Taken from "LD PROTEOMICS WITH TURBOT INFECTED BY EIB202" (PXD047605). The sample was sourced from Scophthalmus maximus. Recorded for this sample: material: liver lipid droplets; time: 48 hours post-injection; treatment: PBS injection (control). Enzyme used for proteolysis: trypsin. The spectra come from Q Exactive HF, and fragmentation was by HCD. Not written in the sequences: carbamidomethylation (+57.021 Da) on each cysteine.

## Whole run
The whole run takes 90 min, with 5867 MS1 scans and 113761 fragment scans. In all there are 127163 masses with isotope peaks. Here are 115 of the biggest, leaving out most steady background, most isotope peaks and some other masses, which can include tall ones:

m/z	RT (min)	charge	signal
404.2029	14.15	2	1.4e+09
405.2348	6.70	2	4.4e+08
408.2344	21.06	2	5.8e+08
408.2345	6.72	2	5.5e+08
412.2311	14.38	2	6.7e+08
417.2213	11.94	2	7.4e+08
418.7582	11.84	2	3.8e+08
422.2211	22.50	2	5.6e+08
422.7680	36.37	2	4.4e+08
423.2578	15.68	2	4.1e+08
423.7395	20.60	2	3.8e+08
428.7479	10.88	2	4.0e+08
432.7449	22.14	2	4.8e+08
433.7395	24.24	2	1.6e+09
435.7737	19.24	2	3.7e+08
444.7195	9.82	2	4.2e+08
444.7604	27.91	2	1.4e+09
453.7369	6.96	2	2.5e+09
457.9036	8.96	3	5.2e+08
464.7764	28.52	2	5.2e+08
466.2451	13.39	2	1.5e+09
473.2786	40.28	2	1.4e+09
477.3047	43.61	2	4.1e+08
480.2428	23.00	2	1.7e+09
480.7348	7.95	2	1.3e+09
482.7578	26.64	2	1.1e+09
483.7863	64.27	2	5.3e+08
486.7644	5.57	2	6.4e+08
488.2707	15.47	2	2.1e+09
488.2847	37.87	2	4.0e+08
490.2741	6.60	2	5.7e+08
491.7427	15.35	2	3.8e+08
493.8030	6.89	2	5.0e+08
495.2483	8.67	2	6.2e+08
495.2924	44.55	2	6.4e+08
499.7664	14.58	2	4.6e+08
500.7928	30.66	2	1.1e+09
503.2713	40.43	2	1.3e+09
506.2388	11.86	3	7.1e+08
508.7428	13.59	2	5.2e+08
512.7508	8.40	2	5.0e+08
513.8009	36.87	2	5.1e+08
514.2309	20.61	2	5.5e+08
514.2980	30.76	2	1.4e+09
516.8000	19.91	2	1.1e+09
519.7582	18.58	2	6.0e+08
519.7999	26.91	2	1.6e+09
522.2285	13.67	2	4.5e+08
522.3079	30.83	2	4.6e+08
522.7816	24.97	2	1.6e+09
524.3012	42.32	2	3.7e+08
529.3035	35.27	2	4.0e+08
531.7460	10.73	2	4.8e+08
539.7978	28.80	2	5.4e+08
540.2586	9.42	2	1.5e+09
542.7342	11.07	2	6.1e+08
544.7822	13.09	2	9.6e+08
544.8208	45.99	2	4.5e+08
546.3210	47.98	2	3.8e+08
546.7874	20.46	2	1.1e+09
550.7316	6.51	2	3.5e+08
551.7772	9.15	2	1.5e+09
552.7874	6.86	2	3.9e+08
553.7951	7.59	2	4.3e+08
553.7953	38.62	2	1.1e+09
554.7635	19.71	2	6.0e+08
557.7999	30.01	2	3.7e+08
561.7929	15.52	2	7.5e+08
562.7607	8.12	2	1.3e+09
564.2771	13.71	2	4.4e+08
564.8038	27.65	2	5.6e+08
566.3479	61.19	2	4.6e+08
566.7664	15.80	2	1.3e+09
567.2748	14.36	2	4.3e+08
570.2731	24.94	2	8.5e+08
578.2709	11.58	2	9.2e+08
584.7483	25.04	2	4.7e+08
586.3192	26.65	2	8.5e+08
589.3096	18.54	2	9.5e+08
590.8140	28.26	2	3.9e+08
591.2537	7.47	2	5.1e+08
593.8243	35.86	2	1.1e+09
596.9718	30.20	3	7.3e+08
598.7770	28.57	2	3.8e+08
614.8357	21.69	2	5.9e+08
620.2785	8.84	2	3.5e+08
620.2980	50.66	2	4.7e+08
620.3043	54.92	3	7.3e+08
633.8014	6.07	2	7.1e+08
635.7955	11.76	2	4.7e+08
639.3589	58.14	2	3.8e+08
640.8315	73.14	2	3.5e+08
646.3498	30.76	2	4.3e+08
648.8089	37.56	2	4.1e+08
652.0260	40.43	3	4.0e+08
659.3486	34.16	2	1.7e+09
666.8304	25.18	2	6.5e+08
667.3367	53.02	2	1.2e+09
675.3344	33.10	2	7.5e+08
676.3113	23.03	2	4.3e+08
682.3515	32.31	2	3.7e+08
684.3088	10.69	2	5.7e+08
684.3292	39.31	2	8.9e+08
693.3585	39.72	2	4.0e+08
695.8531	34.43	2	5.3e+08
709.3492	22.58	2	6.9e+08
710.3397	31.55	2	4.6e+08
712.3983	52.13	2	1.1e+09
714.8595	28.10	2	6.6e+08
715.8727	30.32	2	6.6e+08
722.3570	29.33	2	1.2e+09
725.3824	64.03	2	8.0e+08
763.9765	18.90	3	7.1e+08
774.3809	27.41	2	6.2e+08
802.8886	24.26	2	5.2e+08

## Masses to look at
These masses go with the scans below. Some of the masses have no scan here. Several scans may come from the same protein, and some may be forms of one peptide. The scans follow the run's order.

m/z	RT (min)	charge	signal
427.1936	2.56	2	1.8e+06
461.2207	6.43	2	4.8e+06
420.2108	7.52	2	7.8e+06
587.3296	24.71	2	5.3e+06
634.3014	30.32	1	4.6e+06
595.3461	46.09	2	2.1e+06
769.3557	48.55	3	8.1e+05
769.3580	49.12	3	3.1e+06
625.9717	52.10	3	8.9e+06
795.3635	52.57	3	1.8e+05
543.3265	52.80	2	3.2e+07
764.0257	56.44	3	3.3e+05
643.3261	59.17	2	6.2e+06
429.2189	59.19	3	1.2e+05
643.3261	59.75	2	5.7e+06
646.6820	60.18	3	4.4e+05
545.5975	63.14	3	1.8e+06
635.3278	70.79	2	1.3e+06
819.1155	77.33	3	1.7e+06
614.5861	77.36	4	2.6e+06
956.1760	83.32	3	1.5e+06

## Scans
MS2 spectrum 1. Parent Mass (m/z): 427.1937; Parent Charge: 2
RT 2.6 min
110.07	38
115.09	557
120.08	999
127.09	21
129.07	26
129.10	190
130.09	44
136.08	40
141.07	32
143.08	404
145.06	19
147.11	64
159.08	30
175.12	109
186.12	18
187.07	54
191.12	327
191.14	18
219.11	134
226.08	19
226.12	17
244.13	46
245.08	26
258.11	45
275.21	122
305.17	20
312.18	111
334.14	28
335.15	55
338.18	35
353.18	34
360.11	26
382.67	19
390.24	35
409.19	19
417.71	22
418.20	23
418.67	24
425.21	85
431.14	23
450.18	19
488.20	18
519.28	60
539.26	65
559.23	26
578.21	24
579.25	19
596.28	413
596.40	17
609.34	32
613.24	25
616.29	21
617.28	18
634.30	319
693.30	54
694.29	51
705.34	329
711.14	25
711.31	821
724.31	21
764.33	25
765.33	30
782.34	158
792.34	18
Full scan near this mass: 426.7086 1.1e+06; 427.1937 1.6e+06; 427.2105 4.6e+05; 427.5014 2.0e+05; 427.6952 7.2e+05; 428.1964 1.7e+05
Leading candidate: AADGNSYR, 0.99
Peaks accounted for:
115.09  a(2)
136.08  immonium Y
143.08  b(2)
159.08  internal-AD-CO
175.12  y(1)
187.07  internal-AD
258.11  b(3)
338.18  y(2)
382.67  y(7)-H2O²⁺
425.21  y(3)
539.26  y(4)
579.25  y(5)-NH3
596.28  y(5)
693.30  y(6)-H2O
694.29  y(6)-NH3
711.31  y(6)
764.33  y(7)-H2O
782.34  y(7)
Looks chimeric with: FADEDKK (2+), giving y(1) 147.11, b(2) 219.11, y(2) 275.21, b(3) 334.14, y(3) 390.24, y(4) 519.28, b(5) 578.21, y(5) 634.30, y(6) 705.34

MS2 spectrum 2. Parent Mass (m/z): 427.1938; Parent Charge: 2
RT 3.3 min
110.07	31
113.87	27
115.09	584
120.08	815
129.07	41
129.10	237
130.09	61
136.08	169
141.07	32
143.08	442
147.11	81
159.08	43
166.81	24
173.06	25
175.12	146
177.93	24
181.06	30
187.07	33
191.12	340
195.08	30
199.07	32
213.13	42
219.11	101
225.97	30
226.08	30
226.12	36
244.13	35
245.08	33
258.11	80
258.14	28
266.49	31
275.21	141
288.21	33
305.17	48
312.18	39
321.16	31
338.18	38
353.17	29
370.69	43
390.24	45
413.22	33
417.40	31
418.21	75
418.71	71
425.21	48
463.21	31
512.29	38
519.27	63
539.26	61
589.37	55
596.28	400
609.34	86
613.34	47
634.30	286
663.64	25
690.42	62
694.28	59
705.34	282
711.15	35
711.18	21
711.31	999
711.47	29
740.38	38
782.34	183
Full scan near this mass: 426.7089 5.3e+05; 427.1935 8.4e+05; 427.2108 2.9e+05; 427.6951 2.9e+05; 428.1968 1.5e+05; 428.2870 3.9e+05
Same precursor as scan 1. The peaks in common include scan 1's b(3), y(1), y(2), y(3), y(4), y(5), y(6) and y(7).
Leading candidate: AADGNSYR, 0.99
Peaks accounted for:
115.09  a(2)
136.08  immonium Y
143.08  b(2)
159.08  internal-AD-CO
173.06  internal-DG
175.12  y(1)
187.07  internal-AD
258.11  b(3)
321.16  y(2)-NH3
338.18  y(2)
425.21  y(3)
539.26  y(4)
596.28  y(5)
694.28  y(6)-NH3
711.31  y(6)
782.34  y(7)

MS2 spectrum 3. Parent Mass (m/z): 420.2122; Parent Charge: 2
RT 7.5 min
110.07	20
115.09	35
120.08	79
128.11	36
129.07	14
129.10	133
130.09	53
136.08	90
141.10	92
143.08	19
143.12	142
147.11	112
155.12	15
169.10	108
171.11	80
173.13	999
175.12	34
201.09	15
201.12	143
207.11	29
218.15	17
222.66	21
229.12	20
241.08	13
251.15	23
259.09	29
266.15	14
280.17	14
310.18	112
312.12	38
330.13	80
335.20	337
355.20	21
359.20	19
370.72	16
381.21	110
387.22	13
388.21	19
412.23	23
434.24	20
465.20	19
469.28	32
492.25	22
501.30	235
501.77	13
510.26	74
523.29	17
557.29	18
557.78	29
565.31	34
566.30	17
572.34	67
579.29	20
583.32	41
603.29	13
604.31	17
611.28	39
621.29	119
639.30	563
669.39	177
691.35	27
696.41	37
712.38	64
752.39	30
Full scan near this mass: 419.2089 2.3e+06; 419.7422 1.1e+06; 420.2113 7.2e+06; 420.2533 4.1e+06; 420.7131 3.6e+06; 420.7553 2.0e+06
Leading candidate: SIEEAYK, 0.98
Peaks accounted for:
129.10  y(1)-H2O
130.09  y(1)-NH3
136.08  immonium Y
147.11  y(1)
173.13  a(2)
201.09  internal-EA
201.12  b(2)
241.08  internal-EE-H2O
259.09  internal-EE
310.18  y(2)
312.12  internal-EEA-H2O
330.13  internal-EEA
381.21  y(3)
492.25  y(4)-H2O
510.26  y(4)
621.29  y(5)-H2O
639.30  y(5)
752.39  y(6)
Looks chimeric with: VAPAPSVAK (2+), giving b(2) 171.11, y(2) 218.15, y(5) 501.30, b(6) 523.29, y(6) 572.34, y(7) 669.39

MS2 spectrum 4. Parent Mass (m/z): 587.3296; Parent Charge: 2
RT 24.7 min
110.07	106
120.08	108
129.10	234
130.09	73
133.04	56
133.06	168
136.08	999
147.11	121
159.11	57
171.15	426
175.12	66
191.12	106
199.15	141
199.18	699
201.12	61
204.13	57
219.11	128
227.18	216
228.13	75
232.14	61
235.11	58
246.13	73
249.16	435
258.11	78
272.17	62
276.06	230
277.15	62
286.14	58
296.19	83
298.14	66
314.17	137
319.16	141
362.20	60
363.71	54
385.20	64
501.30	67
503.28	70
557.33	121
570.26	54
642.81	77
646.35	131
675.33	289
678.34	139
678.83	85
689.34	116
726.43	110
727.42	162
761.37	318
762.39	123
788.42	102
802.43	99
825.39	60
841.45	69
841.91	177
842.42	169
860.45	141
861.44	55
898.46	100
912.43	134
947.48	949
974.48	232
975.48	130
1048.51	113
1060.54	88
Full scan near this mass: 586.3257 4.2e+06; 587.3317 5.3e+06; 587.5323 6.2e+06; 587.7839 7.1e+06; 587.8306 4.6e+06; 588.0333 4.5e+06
Leading candidate: IISVDGNLASGK, 0.99
Peaks accounted for:
129.10  y(1)-H2O
130.09  y(1)-NH3
147.11  y(1)
199.18  a(2)
204.13  y(2)
227.18  b(2)
296.19  b(3)-H2O
362.20  y(4)
646.35  y(7)
761.37  y(8)
860.45  y(9)
947.48  y(10)

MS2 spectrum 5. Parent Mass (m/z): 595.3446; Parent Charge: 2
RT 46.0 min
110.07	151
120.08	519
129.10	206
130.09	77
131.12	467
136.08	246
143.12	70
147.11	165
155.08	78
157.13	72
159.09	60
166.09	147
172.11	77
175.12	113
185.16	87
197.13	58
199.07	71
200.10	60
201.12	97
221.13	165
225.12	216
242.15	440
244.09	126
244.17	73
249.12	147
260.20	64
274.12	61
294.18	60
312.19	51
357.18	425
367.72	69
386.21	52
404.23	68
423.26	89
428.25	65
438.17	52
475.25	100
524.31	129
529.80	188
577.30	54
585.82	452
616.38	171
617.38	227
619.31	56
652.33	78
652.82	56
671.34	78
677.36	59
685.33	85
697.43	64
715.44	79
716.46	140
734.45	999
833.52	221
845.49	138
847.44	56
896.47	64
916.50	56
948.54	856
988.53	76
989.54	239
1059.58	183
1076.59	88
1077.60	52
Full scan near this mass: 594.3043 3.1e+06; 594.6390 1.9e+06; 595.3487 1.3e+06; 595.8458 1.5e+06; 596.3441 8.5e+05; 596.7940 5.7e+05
Leading candidate: LQDVPLTYLK, 0.99
Peaks accounted for:
129.10  y(1)-H2O
130.09  y(1)-NH3
136.08  immonium Y
147.11  y(1)
197.13  internal-VP
225.12  b(2)-NH3
242.15  b(2)
244.09  internal-QD
260.20  y(2)
294.18  internal-PLT-H2O
312.19  internal-PLT
357.18  b(3)
367.72  y(6)²⁺
423.26  y(3)
475.25  internal-PLTY
524.31  y(4)
529.80  y(9)-H2O²⁺
734.45  y(6)
833.52  y(7)
948.54  y(8)
1059.58  y(9)-NH3
1076.59  y(9)

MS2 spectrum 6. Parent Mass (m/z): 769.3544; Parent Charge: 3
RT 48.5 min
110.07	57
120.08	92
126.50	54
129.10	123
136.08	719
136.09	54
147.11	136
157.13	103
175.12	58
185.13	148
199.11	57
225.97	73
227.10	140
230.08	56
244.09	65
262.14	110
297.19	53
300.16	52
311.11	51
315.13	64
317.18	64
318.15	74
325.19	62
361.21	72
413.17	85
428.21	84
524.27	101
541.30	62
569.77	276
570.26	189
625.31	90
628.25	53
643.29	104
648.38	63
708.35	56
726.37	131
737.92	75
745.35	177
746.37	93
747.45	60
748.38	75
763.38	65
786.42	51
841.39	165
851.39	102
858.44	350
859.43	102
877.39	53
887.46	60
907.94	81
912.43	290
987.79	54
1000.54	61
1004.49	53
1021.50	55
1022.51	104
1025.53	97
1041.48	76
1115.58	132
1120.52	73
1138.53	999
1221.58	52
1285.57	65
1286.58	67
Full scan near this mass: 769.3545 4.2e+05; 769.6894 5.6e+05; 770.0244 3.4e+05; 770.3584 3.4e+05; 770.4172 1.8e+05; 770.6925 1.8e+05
Leading candidate: LADQLGM(ox)LYM(ox)PEADTTYVDK, 0.99
Peaks accounted for:
129.10  y(1)-H2O
136.08  immonium Y
147.11  y(1)
157.13  a(2)
185.13  b(2)
199.11  internal-PE-CO
227.10  internal-PE
244.09  internal-DQ
262.14  y(2)
300.16  b(3)
311.11  internal-YM(ox)
315.13  internal-ADQ
318.15  internal-LGM(ox)
361.21  y(3)
413.17  internal-PEAD
428.21  b(4)
524.27  y(4)
541.30  b(5)
569.77  y(10)²⁺
625.31  y(5)
643.29  y(11)²⁺
708.35  y(6)-H2O
726.37  y(6)
745.35  b(7)
841.39  y(7)
858.44  b(8)
912.43  y(8)
1004.49  b(9)-NH3
1021.50  b(9)
1041.48  y(9)
1120.52  y(10)-H2O
1138.53  y(10)
1285.57  y(11)
1286.58  y(11) isotope

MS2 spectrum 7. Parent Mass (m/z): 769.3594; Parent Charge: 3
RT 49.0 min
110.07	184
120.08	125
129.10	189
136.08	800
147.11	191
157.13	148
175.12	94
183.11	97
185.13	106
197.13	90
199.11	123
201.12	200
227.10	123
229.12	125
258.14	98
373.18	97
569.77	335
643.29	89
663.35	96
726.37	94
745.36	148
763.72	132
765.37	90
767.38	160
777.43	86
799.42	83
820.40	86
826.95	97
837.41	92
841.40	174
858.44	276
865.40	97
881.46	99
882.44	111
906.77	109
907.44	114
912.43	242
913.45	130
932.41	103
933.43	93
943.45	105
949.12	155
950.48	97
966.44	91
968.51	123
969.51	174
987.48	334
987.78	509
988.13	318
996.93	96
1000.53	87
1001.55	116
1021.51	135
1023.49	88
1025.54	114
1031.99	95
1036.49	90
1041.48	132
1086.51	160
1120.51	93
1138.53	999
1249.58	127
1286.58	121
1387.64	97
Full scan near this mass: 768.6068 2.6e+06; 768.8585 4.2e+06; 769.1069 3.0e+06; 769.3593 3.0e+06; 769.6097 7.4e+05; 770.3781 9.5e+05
The same precursor as scan 6. The peaks in common include that scan's y(1), y(6), y(7), y(8), y(9), y(10), y(10)²⁺ and y(11)²⁺.
Leading candidate: LADQLGM(ox)LYM(ox)PEADTTYVDK, 0.99
Peaks accounted for:
129.10  y(1)-H2O
136.08  immonium Y
147.11  y(1)
157.13  a(2)
185.13  b(2)
569.77  y(10)²⁺
643.29  y(11)²⁺
726.37  y(6)
745.36  b(7)
841.40  y(7)
858.44  b(8)
912.43  y(8)
1021.51  b(9)
1023.49  y(9)-H2O
1041.48  y(9)
1120.51  y(10)-H2O
1138.53  y(10)

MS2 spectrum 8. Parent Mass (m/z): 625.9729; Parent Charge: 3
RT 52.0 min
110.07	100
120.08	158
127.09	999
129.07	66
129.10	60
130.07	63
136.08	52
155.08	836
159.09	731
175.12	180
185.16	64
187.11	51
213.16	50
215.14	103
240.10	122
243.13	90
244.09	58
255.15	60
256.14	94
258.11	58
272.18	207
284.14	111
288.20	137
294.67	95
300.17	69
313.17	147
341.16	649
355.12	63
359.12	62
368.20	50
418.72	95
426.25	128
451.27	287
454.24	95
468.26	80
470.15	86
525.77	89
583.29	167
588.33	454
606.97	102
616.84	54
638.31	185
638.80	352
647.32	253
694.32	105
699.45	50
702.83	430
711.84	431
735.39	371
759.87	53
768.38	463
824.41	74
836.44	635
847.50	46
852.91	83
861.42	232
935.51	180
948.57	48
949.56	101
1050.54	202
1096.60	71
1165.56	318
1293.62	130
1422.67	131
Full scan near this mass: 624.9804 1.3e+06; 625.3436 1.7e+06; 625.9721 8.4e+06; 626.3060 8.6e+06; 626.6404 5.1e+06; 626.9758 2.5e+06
Leading candidate: GPWLEQDDVTFHYLR, 0.99
Peaks accounted for:
110.07  immonium H
120.08  immonium F
127.09  a(2)
136.08  immonium Y
155.08  b(2)
159.09  immonium W
175.12  y(1)
215.14  internal-LE-CO
240.10  internal-EQ-H2O
243.13  internal-LE
244.09  internal-QD
256.14  internal-PW-CO
258.11  internal-EQ
272.18  internal-WL-CO
284.14  internal-PW
288.20  y(2)
294.67  y(4)²⁺
300.17  internal-WL
313.17  a(3)
341.16  b(3)
359.12  internal-QDD
368.20  y(5)²⁺
418.72  y(6)²⁺
426.25  a(4)
451.27  y(3)
454.24  b(4)
468.26  y(7)²⁺
525.77  y(8)²⁺
583.29  b(5)
588.33  y(4)
606.97  y(14)³⁺
638.31  y(10)-H2O²⁺
638.80  y(10)-NH3²⁺
647.32  y(10)²⁺
694.32  b(6)-NH3
702.83  y(11)-H2O²⁺
711.84  y(11)²⁺
735.39  y(5)
768.38  y(12)²⁺
836.44  y(6)
852.91  y(13)-NH3²⁺
861.42  y(13)²⁺
935.51  y(7)
1050.54  y(8)
1165.56  y(9)
1293.62  y(10)
1422.67  y(11)

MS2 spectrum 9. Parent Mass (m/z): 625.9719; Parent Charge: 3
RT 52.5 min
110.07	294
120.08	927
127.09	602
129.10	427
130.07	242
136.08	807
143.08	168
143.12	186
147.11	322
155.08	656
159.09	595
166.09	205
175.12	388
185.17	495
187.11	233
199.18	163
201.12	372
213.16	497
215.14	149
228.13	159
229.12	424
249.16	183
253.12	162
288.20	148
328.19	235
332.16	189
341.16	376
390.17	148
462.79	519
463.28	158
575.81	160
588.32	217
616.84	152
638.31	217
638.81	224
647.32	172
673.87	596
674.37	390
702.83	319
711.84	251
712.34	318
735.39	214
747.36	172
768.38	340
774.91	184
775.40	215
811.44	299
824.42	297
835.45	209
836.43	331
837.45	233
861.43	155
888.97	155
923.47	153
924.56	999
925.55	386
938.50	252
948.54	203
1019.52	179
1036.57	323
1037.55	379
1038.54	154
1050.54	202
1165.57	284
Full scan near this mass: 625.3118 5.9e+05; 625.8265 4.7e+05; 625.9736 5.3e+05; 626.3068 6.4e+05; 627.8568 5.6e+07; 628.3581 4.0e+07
Same precursor as scan 8 and at about the same time. Shared peaks include that scan's y(5), y(6), y(8), y(9), y(10)²⁺, y(11)²⁺, y(12)²⁺ and y(13)²⁺.
Leading candidate: GPWLEQDDVTFHYLR, 0.99
Peaks accounted for:
110.07  immonium H
120.08  immonium F
127.09  a(2)
136.08  immonium Y
155.08  b(2)
159.09  immonium W
175.12  y(1)
288.20  y(2)
341.16  b(3)
588.32  y(4)
638.31  y(10)-H2O²⁺
638.81  y(10)-NH3²⁺
647.32  y(10)²⁺
702.83  y(11)-H2O²⁺
711.84  y(11)²⁺
712.34  y(11)²⁺ isotope
735.39  y(5)
768.38  y(12)²⁺
836.43  y(6)
861.43  y(13)²⁺
1050.54  y(8)
1165.57  y(9)

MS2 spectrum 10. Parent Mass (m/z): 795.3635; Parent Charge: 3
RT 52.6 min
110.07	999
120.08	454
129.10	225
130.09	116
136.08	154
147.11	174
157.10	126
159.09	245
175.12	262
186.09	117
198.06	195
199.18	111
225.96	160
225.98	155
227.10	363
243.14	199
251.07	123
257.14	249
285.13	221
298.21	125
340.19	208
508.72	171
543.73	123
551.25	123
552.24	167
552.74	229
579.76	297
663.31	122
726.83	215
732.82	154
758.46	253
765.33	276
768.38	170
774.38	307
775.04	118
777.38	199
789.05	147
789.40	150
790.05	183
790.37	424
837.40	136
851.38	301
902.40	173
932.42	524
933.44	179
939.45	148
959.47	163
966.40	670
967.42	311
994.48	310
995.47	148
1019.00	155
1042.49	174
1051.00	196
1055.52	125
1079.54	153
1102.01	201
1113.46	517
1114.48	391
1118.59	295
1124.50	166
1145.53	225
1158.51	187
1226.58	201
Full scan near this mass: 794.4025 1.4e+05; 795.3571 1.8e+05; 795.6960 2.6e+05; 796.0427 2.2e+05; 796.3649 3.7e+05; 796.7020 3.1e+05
Leading candidate: MM(ox)GEKEPLPEIFN(deam)GMCNLEK, 0.55 or M(ox)MGEKEPLPEIFN(deam)GMCNLEK, 0.20 or MMGEKEP(ox)LPEIFN(deam)GMCNLEK, 0.05 or another sequence or form, 0.20
The doubt is over which residue is modified.
Peaks accounted for (top candidate):
120.08  immonium F
129.10  y(1)-H2O
130.09  y(1)-NH3
147.11  y(1)
243.14  y(4)-H2O²⁺
340.19  internal-EPL
579.76  b(10)²⁺
663.31  y(5)
726.83  y(12)²⁺
774.38  y(13)-H2O²⁺
851.38  y(7)
932.42  b(8)
966.40  y(8)
1113.46  y(9)
1158.51  b(10)
1226.58  y(10)

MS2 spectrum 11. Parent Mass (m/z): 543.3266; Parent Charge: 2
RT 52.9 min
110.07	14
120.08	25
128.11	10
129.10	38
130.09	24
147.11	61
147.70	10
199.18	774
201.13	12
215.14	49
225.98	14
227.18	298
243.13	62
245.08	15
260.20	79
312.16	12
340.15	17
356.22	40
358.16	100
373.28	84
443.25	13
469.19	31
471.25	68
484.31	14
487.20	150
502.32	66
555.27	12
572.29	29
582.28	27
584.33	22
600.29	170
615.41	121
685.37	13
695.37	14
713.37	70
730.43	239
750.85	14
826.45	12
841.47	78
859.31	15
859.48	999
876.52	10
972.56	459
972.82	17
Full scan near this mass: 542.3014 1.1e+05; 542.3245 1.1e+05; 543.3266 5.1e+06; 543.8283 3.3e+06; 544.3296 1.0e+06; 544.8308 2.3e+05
Leading candidate: ILEDIEILK, 0.99
Peaks accounted for:
129.10  y(1)-H2O
130.09  y(1)-NH3
147.11  y(1)
199.18  a(2)
215.14  internal-LE-CO
227.18  b(2)
243.13  internal-LE
245.08  internal-ED
260.20  y(2)
340.15  internal-LED-H2O
356.22  b(3)
358.16  internal-LED
373.28  y(3)
443.25  a(4)
471.25  b(4)
484.31  y(4)-H2O
487.20  internal-EDIE
502.32  y(4)
584.33  b(5)
615.41  y(5)
685.37  a(6)
695.37  b(6)-H2O
713.37  b(6)
730.43  y(6)
826.45  b(7)
841.47  y(7)-H2O
859.48  y(7)
972.56  y(8)

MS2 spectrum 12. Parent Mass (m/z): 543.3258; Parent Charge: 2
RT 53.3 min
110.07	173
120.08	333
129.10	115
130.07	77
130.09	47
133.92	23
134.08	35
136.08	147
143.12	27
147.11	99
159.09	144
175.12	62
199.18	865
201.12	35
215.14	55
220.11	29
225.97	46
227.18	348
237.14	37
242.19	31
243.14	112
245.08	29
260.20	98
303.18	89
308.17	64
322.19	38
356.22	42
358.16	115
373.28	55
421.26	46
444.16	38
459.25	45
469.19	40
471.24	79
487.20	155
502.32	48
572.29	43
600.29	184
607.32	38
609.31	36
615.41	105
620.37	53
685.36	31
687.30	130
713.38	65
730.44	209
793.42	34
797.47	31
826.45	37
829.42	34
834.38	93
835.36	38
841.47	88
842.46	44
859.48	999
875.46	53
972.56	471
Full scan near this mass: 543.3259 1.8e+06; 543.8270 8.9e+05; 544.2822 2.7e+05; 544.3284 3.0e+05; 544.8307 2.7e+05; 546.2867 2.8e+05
The same precursor as scan 11 and at about the same time. The peaks in common include scan 11's y(1), y(2), y(3), y(4), y(5), y(6), y(7) and y(8).
Leading candidate: ILEDIEILK, 0.99
Peaks accounted for:
129.10  y(1)-H2O
130.09  y(1)-NH3
147.11  y(1)
199.18  a(2)
215.14  internal-LE-CO
227.18  b(2)
242.19  y(2)-H2O
243.14  internal-LE
245.08  internal-ED
260.20  y(2)
356.22  b(3)
358.16  internal-LED
373.28  y(3)
471.24  b(4)
487.20  internal-EDIE
502.32  y(4)
615.41  y(5)
713.38  b(6)
730.44  y(6)
826.45  b(7)
841.47  y(7)-H2O
859.48  y(7)
972.56  y(8)

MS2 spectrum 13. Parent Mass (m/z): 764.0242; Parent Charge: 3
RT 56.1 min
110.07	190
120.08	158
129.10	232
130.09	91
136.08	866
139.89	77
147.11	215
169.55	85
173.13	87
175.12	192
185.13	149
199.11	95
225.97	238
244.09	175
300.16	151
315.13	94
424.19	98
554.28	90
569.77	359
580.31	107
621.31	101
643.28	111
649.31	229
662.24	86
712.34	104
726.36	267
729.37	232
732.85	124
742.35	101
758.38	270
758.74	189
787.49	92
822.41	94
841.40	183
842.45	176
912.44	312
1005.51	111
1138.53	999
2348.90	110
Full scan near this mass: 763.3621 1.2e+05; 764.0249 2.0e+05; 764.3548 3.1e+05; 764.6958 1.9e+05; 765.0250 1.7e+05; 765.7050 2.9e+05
Compared with scan 6, this peptide measures about 15.99 Da lighter. The peaks in common include scan 6's b(3), y(1), y(6), y(7), y(8), y(10), y(10)²⁺ and y(11)²⁺. Moved by the same mass: that scan's b(7) to 729.37, b(8) to 842.45, b(9) to 1005.51.
Leading candidate: LADQLGMLYM(ox)PEADTTYVDK, 0.99
Peaks accounted for:
129.10  y(1)-H2O
130.09  y(1)-NH3
136.08  immonium Y
147.11  y(1)
185.13  b(2)
244.09  internal-DQ
300.16  b(3)
315.13  internal-ADQ
569.77  y(10)²⁺
580.31  b(6)-H2O
643.28  y(11)²⁺
712.34  b(7)-NH3
726.36  y(6)
729.37  b(7)
841.40  y(7)
842.45  b(8)
912.44  y(8)
1005.51  b(9)
1138.53  y(10)

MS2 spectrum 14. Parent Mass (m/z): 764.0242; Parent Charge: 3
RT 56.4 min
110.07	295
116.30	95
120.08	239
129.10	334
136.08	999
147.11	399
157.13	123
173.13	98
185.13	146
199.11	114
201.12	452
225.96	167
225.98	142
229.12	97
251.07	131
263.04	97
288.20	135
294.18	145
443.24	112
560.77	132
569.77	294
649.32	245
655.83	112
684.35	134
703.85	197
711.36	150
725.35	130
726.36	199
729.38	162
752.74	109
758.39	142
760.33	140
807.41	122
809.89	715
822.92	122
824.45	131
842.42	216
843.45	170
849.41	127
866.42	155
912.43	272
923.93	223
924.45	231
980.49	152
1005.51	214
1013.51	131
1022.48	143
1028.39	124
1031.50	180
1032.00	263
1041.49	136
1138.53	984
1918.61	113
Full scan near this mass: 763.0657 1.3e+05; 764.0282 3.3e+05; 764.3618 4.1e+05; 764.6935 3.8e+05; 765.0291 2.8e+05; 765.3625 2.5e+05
Same precursor as scan 13 and at about the same time. The peaks in common include scan 13's b(2), b(9), y(1), y(6), y(8), y(10) and y(10)²⁺.
Leading candidate: LADQLGMLYM(ox)PEADTTYVDK, 0.85 or another sequence or form, 0.15
Peaks accounted for:
129.10  y(1)-H2O
136.08  immonium Y
147.11  y(1)
157.13  a(2)
185.13  b(2)
560.77  y(10)-H2O²⁺
569.77  y(10)²⁺
711.36  b(7)-H2O
726.36  y(6)
912.43  y(8)
1005.51  b(9)
1041.49  y(9)
1138.53  y(10)

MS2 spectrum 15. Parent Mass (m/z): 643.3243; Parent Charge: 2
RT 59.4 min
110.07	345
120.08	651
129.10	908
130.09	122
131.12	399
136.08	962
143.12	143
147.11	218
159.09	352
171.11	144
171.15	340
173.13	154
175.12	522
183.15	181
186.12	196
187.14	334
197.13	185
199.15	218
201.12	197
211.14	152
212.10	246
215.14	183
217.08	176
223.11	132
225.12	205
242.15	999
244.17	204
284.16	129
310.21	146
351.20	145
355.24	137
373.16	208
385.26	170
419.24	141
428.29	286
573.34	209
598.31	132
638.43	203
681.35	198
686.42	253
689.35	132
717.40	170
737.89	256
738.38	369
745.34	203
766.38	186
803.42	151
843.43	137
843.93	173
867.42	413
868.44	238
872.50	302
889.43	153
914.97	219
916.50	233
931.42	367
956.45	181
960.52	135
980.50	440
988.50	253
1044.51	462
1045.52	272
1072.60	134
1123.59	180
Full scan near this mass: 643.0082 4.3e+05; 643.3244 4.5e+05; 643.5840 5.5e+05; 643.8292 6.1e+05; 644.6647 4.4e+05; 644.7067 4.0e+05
Leading candidate: LQLWM(ox)YLM(ox)R, 0.99
Peaks accounted for:
136.08  immonium Y
159.09  immonium W
175.12  y(1)
225.12  b(2)-NH3
242.15  b(2)
355.24  b(3)
598.31  y(4)
681.35  y(5)-CH4SO
745.34  y(5)
931.42  y(6)
980.50  y(7)-CH4SO
1044.51  y(7)

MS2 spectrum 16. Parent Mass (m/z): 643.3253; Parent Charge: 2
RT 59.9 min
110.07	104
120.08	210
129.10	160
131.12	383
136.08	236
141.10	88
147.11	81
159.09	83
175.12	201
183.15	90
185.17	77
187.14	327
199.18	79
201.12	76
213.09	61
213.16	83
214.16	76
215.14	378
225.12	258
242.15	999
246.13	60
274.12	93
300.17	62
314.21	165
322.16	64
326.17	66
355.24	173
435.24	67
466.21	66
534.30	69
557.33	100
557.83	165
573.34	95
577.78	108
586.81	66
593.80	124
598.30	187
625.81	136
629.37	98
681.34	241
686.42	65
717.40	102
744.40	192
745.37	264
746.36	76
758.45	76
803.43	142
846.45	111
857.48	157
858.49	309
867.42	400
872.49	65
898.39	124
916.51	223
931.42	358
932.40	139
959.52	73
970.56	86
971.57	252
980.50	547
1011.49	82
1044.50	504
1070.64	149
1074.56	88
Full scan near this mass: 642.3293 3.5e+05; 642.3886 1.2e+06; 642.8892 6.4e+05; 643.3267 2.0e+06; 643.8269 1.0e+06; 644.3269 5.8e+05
Same precursor as scan 15. Recurring here: that scan's b(2), b(3), y(1), y(4), y(6) and y(7).
Leading candidate: LQLWM(ox)YLM(ox)R, 0.99
Peaks accounted for:
136.08  immonium Y
159.09  immonium W
175.12  y(1)
214.16  a(2)
225.12  b(2)-NH3
242.15  b(2)
322.16  y(2)
355.24  b(3)
435.24  y(3)
466.21  y(6)²⁺
534.30  y(4)-CH4SO
598.30  y(4)
681.34  y(5)-CH4SO
867.42  y(6)-CH4SO
931.42  y(6)
980.50  y(7)-CH4SO
1044.50  y(7)
Looks chimeric with: TLVLLDNLNIR (2+), giving b(2) 215.14, b(3) 314.21, y(5) 629.37, y(6) 744.40, y(7) 857.48

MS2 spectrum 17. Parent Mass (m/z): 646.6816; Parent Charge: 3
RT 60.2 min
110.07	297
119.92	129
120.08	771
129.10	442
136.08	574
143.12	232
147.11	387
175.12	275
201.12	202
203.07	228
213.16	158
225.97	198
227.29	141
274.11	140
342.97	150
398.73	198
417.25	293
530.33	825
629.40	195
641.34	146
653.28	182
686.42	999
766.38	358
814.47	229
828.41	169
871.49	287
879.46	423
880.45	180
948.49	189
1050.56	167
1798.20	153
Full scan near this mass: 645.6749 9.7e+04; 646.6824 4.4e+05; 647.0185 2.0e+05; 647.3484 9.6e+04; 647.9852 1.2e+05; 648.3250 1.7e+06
Leading candidate: SDALEHLISTGQGVILER, 0.99
Peaks accounted for:
110.07  immonium H
175.12  y(1)
201.12  internal-IS
203.07  b(2)
213.16  internal-VI
274.11  b(3)
398.73  y(7)-H2O²⁺
417.25  y(3)
530.33  y(4)
629.40  y(5)
653.28  b(6)
686.42  y(6)
766.38  b(7)
814.47  y(7)
871.49  y(8)
879.46  b(8)
948.49  b(9)-H2O

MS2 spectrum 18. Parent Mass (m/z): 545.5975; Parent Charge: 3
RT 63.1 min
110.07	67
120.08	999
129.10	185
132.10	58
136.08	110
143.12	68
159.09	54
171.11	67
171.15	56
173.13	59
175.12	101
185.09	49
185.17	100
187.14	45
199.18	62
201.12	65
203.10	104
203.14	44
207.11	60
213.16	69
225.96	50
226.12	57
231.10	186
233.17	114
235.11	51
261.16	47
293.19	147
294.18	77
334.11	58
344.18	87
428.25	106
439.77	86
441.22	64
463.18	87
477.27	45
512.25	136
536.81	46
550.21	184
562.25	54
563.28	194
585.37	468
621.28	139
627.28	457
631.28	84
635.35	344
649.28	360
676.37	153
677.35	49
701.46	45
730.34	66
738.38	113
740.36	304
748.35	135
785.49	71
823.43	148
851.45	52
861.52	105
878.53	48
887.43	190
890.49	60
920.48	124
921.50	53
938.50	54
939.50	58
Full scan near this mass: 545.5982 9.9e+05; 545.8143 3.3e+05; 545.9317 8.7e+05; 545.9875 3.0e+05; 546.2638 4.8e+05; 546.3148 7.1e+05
Leading candidate: SPYSDVVFLDAM(ox)FK, 0.99
Peaks accounted for:
120.08  immonium F
129.10  y(1)-H2O
136.08  immonium Y
185.09  b(2)
233.17  internal-FL-CO
261.16  internal-FL
294.18  y(2)
334.11  internal-DAM(ox)
441.22  y(3)
463.18  internal-PYSD
512.25  y(4)
550.21  b(5)
562.25  internal-PYSDV
563.28  y(5)-CH4SO
621.28  a(6)
627.28  y(5)
631.28  b(6)-H2O
649.28  b(6)
676.37  y(6)-CH4SO
730.34  b(7)-H2O
740.36  y(6)
748.35  b(7)
823.43  y(7)-CH4SO
887.43  y(7)

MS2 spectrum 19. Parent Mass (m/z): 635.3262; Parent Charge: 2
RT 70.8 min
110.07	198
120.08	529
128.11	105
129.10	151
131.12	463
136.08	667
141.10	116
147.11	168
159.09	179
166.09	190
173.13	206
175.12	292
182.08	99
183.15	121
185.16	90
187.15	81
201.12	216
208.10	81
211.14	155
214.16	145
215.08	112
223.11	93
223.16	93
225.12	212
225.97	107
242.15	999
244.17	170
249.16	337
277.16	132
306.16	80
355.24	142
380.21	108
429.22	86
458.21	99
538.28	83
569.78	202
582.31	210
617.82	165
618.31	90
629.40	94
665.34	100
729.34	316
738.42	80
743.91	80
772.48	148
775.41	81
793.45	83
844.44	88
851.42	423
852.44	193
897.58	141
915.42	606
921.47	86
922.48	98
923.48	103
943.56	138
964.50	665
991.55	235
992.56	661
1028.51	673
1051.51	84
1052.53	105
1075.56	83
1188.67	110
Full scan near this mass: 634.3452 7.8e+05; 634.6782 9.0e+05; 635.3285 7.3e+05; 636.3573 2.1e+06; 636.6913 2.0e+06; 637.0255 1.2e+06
Against scan 15, this peptide measures about 16.00 Da lighter. The peaks in common include scan 15's b(2), b(3) and y(1). Moved by the same mass: that scan's y(4) to 582.31, y(5) to 729.34, y(6) to 915.42, y(7) to 1028.51.
Leading candidate: LQLWM(ox)YLMR, 0.99
Peaks accounted for:
136.08  immonium Y
159.09  immonium W
175.12  y(1)
214.16  a(2)
225.12  b(2)-NH3
242.15  b(2)
249.16  internal-YL-CO
277.16  internal-YL
306.16  y(2)
355.24  b(3)
458.21  y(6)²⁺
582.31  y(4)
665.34  y(5)-CH4SO
729.34  y(5)
851.42  b(6)
915.42  y(6)
964.50  b(7)
1028.51  y(7)

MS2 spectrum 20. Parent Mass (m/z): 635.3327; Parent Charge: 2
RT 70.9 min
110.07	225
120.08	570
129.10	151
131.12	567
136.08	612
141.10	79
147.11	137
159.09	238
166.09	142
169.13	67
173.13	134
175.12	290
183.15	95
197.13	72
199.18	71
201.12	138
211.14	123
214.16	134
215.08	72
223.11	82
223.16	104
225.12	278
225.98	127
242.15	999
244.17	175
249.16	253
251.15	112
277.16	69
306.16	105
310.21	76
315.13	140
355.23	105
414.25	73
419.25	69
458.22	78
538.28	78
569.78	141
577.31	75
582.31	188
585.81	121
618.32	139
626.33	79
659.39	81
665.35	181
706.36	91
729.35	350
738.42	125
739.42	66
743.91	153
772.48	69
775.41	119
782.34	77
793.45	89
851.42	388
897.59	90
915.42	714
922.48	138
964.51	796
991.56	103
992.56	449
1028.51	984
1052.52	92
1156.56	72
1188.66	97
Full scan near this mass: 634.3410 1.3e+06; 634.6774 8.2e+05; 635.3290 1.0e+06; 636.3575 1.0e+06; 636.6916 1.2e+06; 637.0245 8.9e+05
The same precursor as scan 19 and at about the same time. Shared peaks include scan 19's b(7), y(1), y(2), y(4), y(5), y(6), y(6)²⁺ and y(7).
Leading candidate: LQLWM(ox)YLMR, 0.90
Peaks accounted for:
136.08  immonium Y
159.09  immonium W
175.12  y(1)
214.16  a(2)
225.12  b(2)-NH3
242.15  b(2)
249.16  internal-YL-CO
277.16  internal-YL
306.16  y(2)
355.23  b(3)
419.25  y(3)
458.22  y(6)²⁺
582.31  y(4)
626.33  precursor-H2O²⁺
665.35  y(5)-CH4SO
729.35  y(5)
851.42  b(6)
915.42  y(6)
964.51  b(7)
1028.51  y(7)
1156.56  y(8)

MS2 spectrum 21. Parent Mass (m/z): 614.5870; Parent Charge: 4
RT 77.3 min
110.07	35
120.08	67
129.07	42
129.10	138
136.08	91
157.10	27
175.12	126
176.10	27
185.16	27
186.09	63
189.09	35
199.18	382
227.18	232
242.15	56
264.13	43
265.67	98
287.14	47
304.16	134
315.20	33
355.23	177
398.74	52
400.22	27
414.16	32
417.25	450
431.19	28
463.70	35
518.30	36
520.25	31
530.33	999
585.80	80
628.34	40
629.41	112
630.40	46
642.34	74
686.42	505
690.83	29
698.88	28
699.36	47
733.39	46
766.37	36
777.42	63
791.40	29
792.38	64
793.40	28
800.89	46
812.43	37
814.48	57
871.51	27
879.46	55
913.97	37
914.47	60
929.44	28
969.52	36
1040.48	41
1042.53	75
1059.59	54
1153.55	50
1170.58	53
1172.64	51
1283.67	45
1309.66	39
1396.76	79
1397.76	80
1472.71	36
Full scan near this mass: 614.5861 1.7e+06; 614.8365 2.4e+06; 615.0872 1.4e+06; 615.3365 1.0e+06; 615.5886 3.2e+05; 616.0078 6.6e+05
Against scan 17, this peptide measures about 517.30 Da heavier. The peaks in common include that scan's y(1), y(3), y(4), y(5), y(6), y(7) and y(8). Moved by the same mass: scan 17's b(3) to 791.40 (b(7) here), b(6) to 1170.58 (b(10) here), b(7) to 1283.67 (b(11) here), b(8) to 1396.76 (b(12) here).
Leading candidate: LLQYSDALEHLISTGQGVILER, 0.99
Peaks accounted for:
110.07  immonium H
129.10  internal-GV-CO
136.08  immonium Y
157.10  internal-GV
175.12  y(1)
186.09  internal-GQ
189.09  internal-ST
199.18  a(2)
227.18  b(2)
242.15  internal-LQ
265.67  y(4)²⁺
287.14  y(2)-NH3
304.16  y(2)
315.20  y(5)²⁺
355.23  b(3)
398.74  y(7)-H2O²⁺
400.22  y(3)-NH3
417.25  y(3)
518.30  b(4)
530.33  y(4)
585.80  b(10)²⁺
629.41  y(5)
642.34  b(11)²⁺
686.42  y(6)
698.88  b(12)²⁺
733.39  b(13)-H2O²⁺
791.40  b(7)
812.43  b(15)-H2O²⁺
814.48  y(7)
871.51  y(8)
913.97  b(17)²⁺
914.47  b(17)²⁺ isotope
969.52  y(18)²⁺
1042.53  y(19)-NH3²⁺
1059.59  y(10)
1153.55  b(10)-NH3
1170.58  b(10)
1283.67  b(11)
1396.76  b(12)
1397.76  b(12) isotope

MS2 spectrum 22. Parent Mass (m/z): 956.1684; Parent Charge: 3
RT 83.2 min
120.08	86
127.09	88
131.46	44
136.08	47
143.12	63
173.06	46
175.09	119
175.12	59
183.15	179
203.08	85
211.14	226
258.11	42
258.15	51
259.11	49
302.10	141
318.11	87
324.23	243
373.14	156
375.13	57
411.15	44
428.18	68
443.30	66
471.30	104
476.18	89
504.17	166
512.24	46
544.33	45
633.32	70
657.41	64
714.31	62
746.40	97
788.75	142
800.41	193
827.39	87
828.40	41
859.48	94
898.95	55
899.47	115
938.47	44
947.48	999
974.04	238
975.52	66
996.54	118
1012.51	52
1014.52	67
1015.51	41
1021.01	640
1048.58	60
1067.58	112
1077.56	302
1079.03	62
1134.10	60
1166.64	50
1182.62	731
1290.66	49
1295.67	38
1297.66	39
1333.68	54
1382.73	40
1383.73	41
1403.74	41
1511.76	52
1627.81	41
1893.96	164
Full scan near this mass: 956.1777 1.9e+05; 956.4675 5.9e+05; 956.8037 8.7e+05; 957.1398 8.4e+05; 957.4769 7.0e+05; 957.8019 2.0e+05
Leading candidate: GISICEFLPPHLVIYLDVPAEEVQK, 0.90
Peaks accounted for:
120.08  immonium F
136.08  immonium Y
143.12  a(2)
258.15  b(3)
544.33  internal-PPHLV
657.41  internal-PPHLVI
800.41  y(7)
974.04  y(17)²⁺
975.52  b(17)-H2O²⁺
1014.52  y(9)
1182.62  b(21)²⁺
1290.66  y(11)
1403.74  y(12)

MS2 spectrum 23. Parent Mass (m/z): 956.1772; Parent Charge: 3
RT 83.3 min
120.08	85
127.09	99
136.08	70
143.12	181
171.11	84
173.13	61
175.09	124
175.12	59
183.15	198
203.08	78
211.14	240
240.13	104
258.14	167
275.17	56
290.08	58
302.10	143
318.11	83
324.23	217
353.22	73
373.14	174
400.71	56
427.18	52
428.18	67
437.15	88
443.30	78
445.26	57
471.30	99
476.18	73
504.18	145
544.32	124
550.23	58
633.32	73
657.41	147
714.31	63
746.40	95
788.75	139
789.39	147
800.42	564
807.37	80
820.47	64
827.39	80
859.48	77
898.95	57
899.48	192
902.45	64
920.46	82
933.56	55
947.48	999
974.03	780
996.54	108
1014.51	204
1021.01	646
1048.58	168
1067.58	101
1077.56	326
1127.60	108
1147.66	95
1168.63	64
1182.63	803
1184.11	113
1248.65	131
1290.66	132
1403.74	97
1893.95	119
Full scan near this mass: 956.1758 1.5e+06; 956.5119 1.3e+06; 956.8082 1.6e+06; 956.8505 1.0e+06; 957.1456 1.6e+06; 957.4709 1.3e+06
The same precursor as scan 22 and at about the same time. Recurring here: that scan's b(3), b(21)²⁺, y(7), y(9), y(11), y(12) and y(17)²⁺.
Leading candidate: GISICEFLPPHLVIYLDVPAEEVQK, 0.99
Peaks accounted for:
120.08  immonium F
136.08  immonium Y
143.12  a(2)
171.11  b(2)
183.15  internal-LP-CO
211.14  internal-LP
240.13  b(3)-H2O
258.14  b(3)
275.17  y(2)
290.08  internal-CE
353.22  b(4)-H2O
400.71  y(7)²⁺
427.18  internal-PAEE
437.15  internal-CEF
445.26  internal-LPPH
544.32  internal-PPHLV
550.23  internal-ICEF
657.41  internal-PPHLVI
800.42  y(7)
807.37  b(7)
899.48  y(8)
902.45  b(8)-H2O
920.46  b(8)
974.03  y(17)²⁺
1014.51  y(9)
1127.60  y(10)
1168.63  y(20)²⁺
1182.63  b(21)²⁺
1248.65  y(21)²⁺
1290.66  y(11)
1403.74  y(12)

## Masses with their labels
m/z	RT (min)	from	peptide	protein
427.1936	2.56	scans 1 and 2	AADGNSYR	NADH dehydrogenase [ubiquinone] 1 alpha subcomplex subunit 10, mitochondrial (A0A6A4S1J9)
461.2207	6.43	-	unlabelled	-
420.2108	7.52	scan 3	SIEEAYK	NADH dehydrogenase [ubiquinone] 1 alpha subcomplex subunit 10, mitochondrial (A0A6A4S1J9)
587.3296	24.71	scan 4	IISVDGNLASGK	NADH dehydrogenase [ubiquinone] 1 alpha subcomplex subunit 10, mitochondrial (A0A6A4S1J9)
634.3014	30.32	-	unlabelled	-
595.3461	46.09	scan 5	LQDVPLTYLK	NADH dehydrogenase [ubiquinone] 1 alpha subcomplex subunit 10, mitochondrial (A0A6A4S1J9)
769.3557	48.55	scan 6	LADQLGM(ox)LYM(ox)PEADTTYVDK	NADH dehydrogenase [ubiquinone] 1 alpha subcomplex subunit 10, mitochondrial (A0A6A4S1J9)
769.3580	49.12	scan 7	LADQLGM(ox)LYM(ox)PEADTTYVDK	NADH dehydrogenase [ubiquinone] 1 alpha subcomplex subunit 10, mitochondrial (A0A6A4S1J9)
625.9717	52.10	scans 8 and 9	GPWLEQDDVTFHYLR	NADH dehydrogenase [ubiquinone] 1 alpha subcomplex subunit 10, mitochondrial (A0A6A4S1J9)
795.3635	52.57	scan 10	MM(ox)GEKEPLPEIFN(deam)GMCNLEK (site uncertain)	NADH dehydrogenase [ubiquinone] 1 alpha subcomplex subunit 10, mitochondrial (A0A6A4S1J9)
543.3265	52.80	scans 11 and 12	ILEDIEILK	NADH dehydrogenase [ubiquinone] 1 alpha subcomplex subunit 10, mitochondrial (A0A6A4S1J9)
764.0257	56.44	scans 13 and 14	LADQLGMLYM(ox)PEADTTYVDK	NADH dehydrogenase [ubiquinone] 1 alpha subcomplex subunit 10, mitochondrial (A0A6A4S1J9)
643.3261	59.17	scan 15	LQLWM(ox)YLM(ox)R	NADH dehydrogenase [ubiquinone] 1 alpha subcomplex subunit 10, mitochondrial (A0A6A4S1J9)
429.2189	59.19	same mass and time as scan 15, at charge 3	LQLWM(ox)YLM(ox)R	NADH dehydrogenase [ubiquinone] 1 alpha subcomplex subunit 10, mitochondrial (A0A6A4S1J9)
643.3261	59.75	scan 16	LQLWM(ox)YLM(ox)R	NADH dehydrogenase [ubiquinone] 1 alpha subcomplex subunit 10, mitochondrial (A0A6A4S1J9)
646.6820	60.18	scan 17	SDALEHLISTGQGVILER	NADH dehydrogenase [ubiquinone] 1 alpha subcomplex subunit 10, mitochondrial (A0A6A4S1J9)
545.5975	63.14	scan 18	SPYSDVVFLDAM(ox)FK	NADH dehydrogenase [ubiquinone] 1 alpha subcomplex subunit 10, mitochondrial (A0A6A4S1J9)
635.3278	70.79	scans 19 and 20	LQLWM(ox)YLMR	NADH dehydrogenase [ubiquinone] 1 alpha subcomplex subunit 10, mitochondrial (A0A6A4S1J9)
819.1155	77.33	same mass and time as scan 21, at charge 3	LLQYSDALEHLISTGQGVILER	NADH dehydrogenase [ubiquinone] 1 alpha subcomplex subunit 10, mitochondrial (A0A6A4S1J9)
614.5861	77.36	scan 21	LLQYSDALEHLISTGQGVILER	NADH dehydrogenase [ubiquinone] 1 alpha subcomplex subunit 10, mitochondrial (A0A6A4S1J9)
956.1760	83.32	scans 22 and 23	GISICEFLPPHLVIYLDVPAEEVQK	NADH dehydrogenase [ubiquinone] 1 alpha subcomplex subunit 10, mitochondrial (A0A6A4S1J9)

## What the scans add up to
- Scans 1, 2, 3, 4, 5, 6, 7, 8, 9, 10, 11, 12, 13, 14, 15, 16, 17, 18, 19, 20, 21, 22 and 23: 13 peptides of NADH dehydrogenase [ubiquinone] 1 alpha subcomplex subunit 10, mitochondrial (F2P81_021584, A0A6A4S1J9). These scans cover residues 59-70, 77-116, 123-175, 192-216, 226-242, 269-277 and 281-295 of its 382 residues.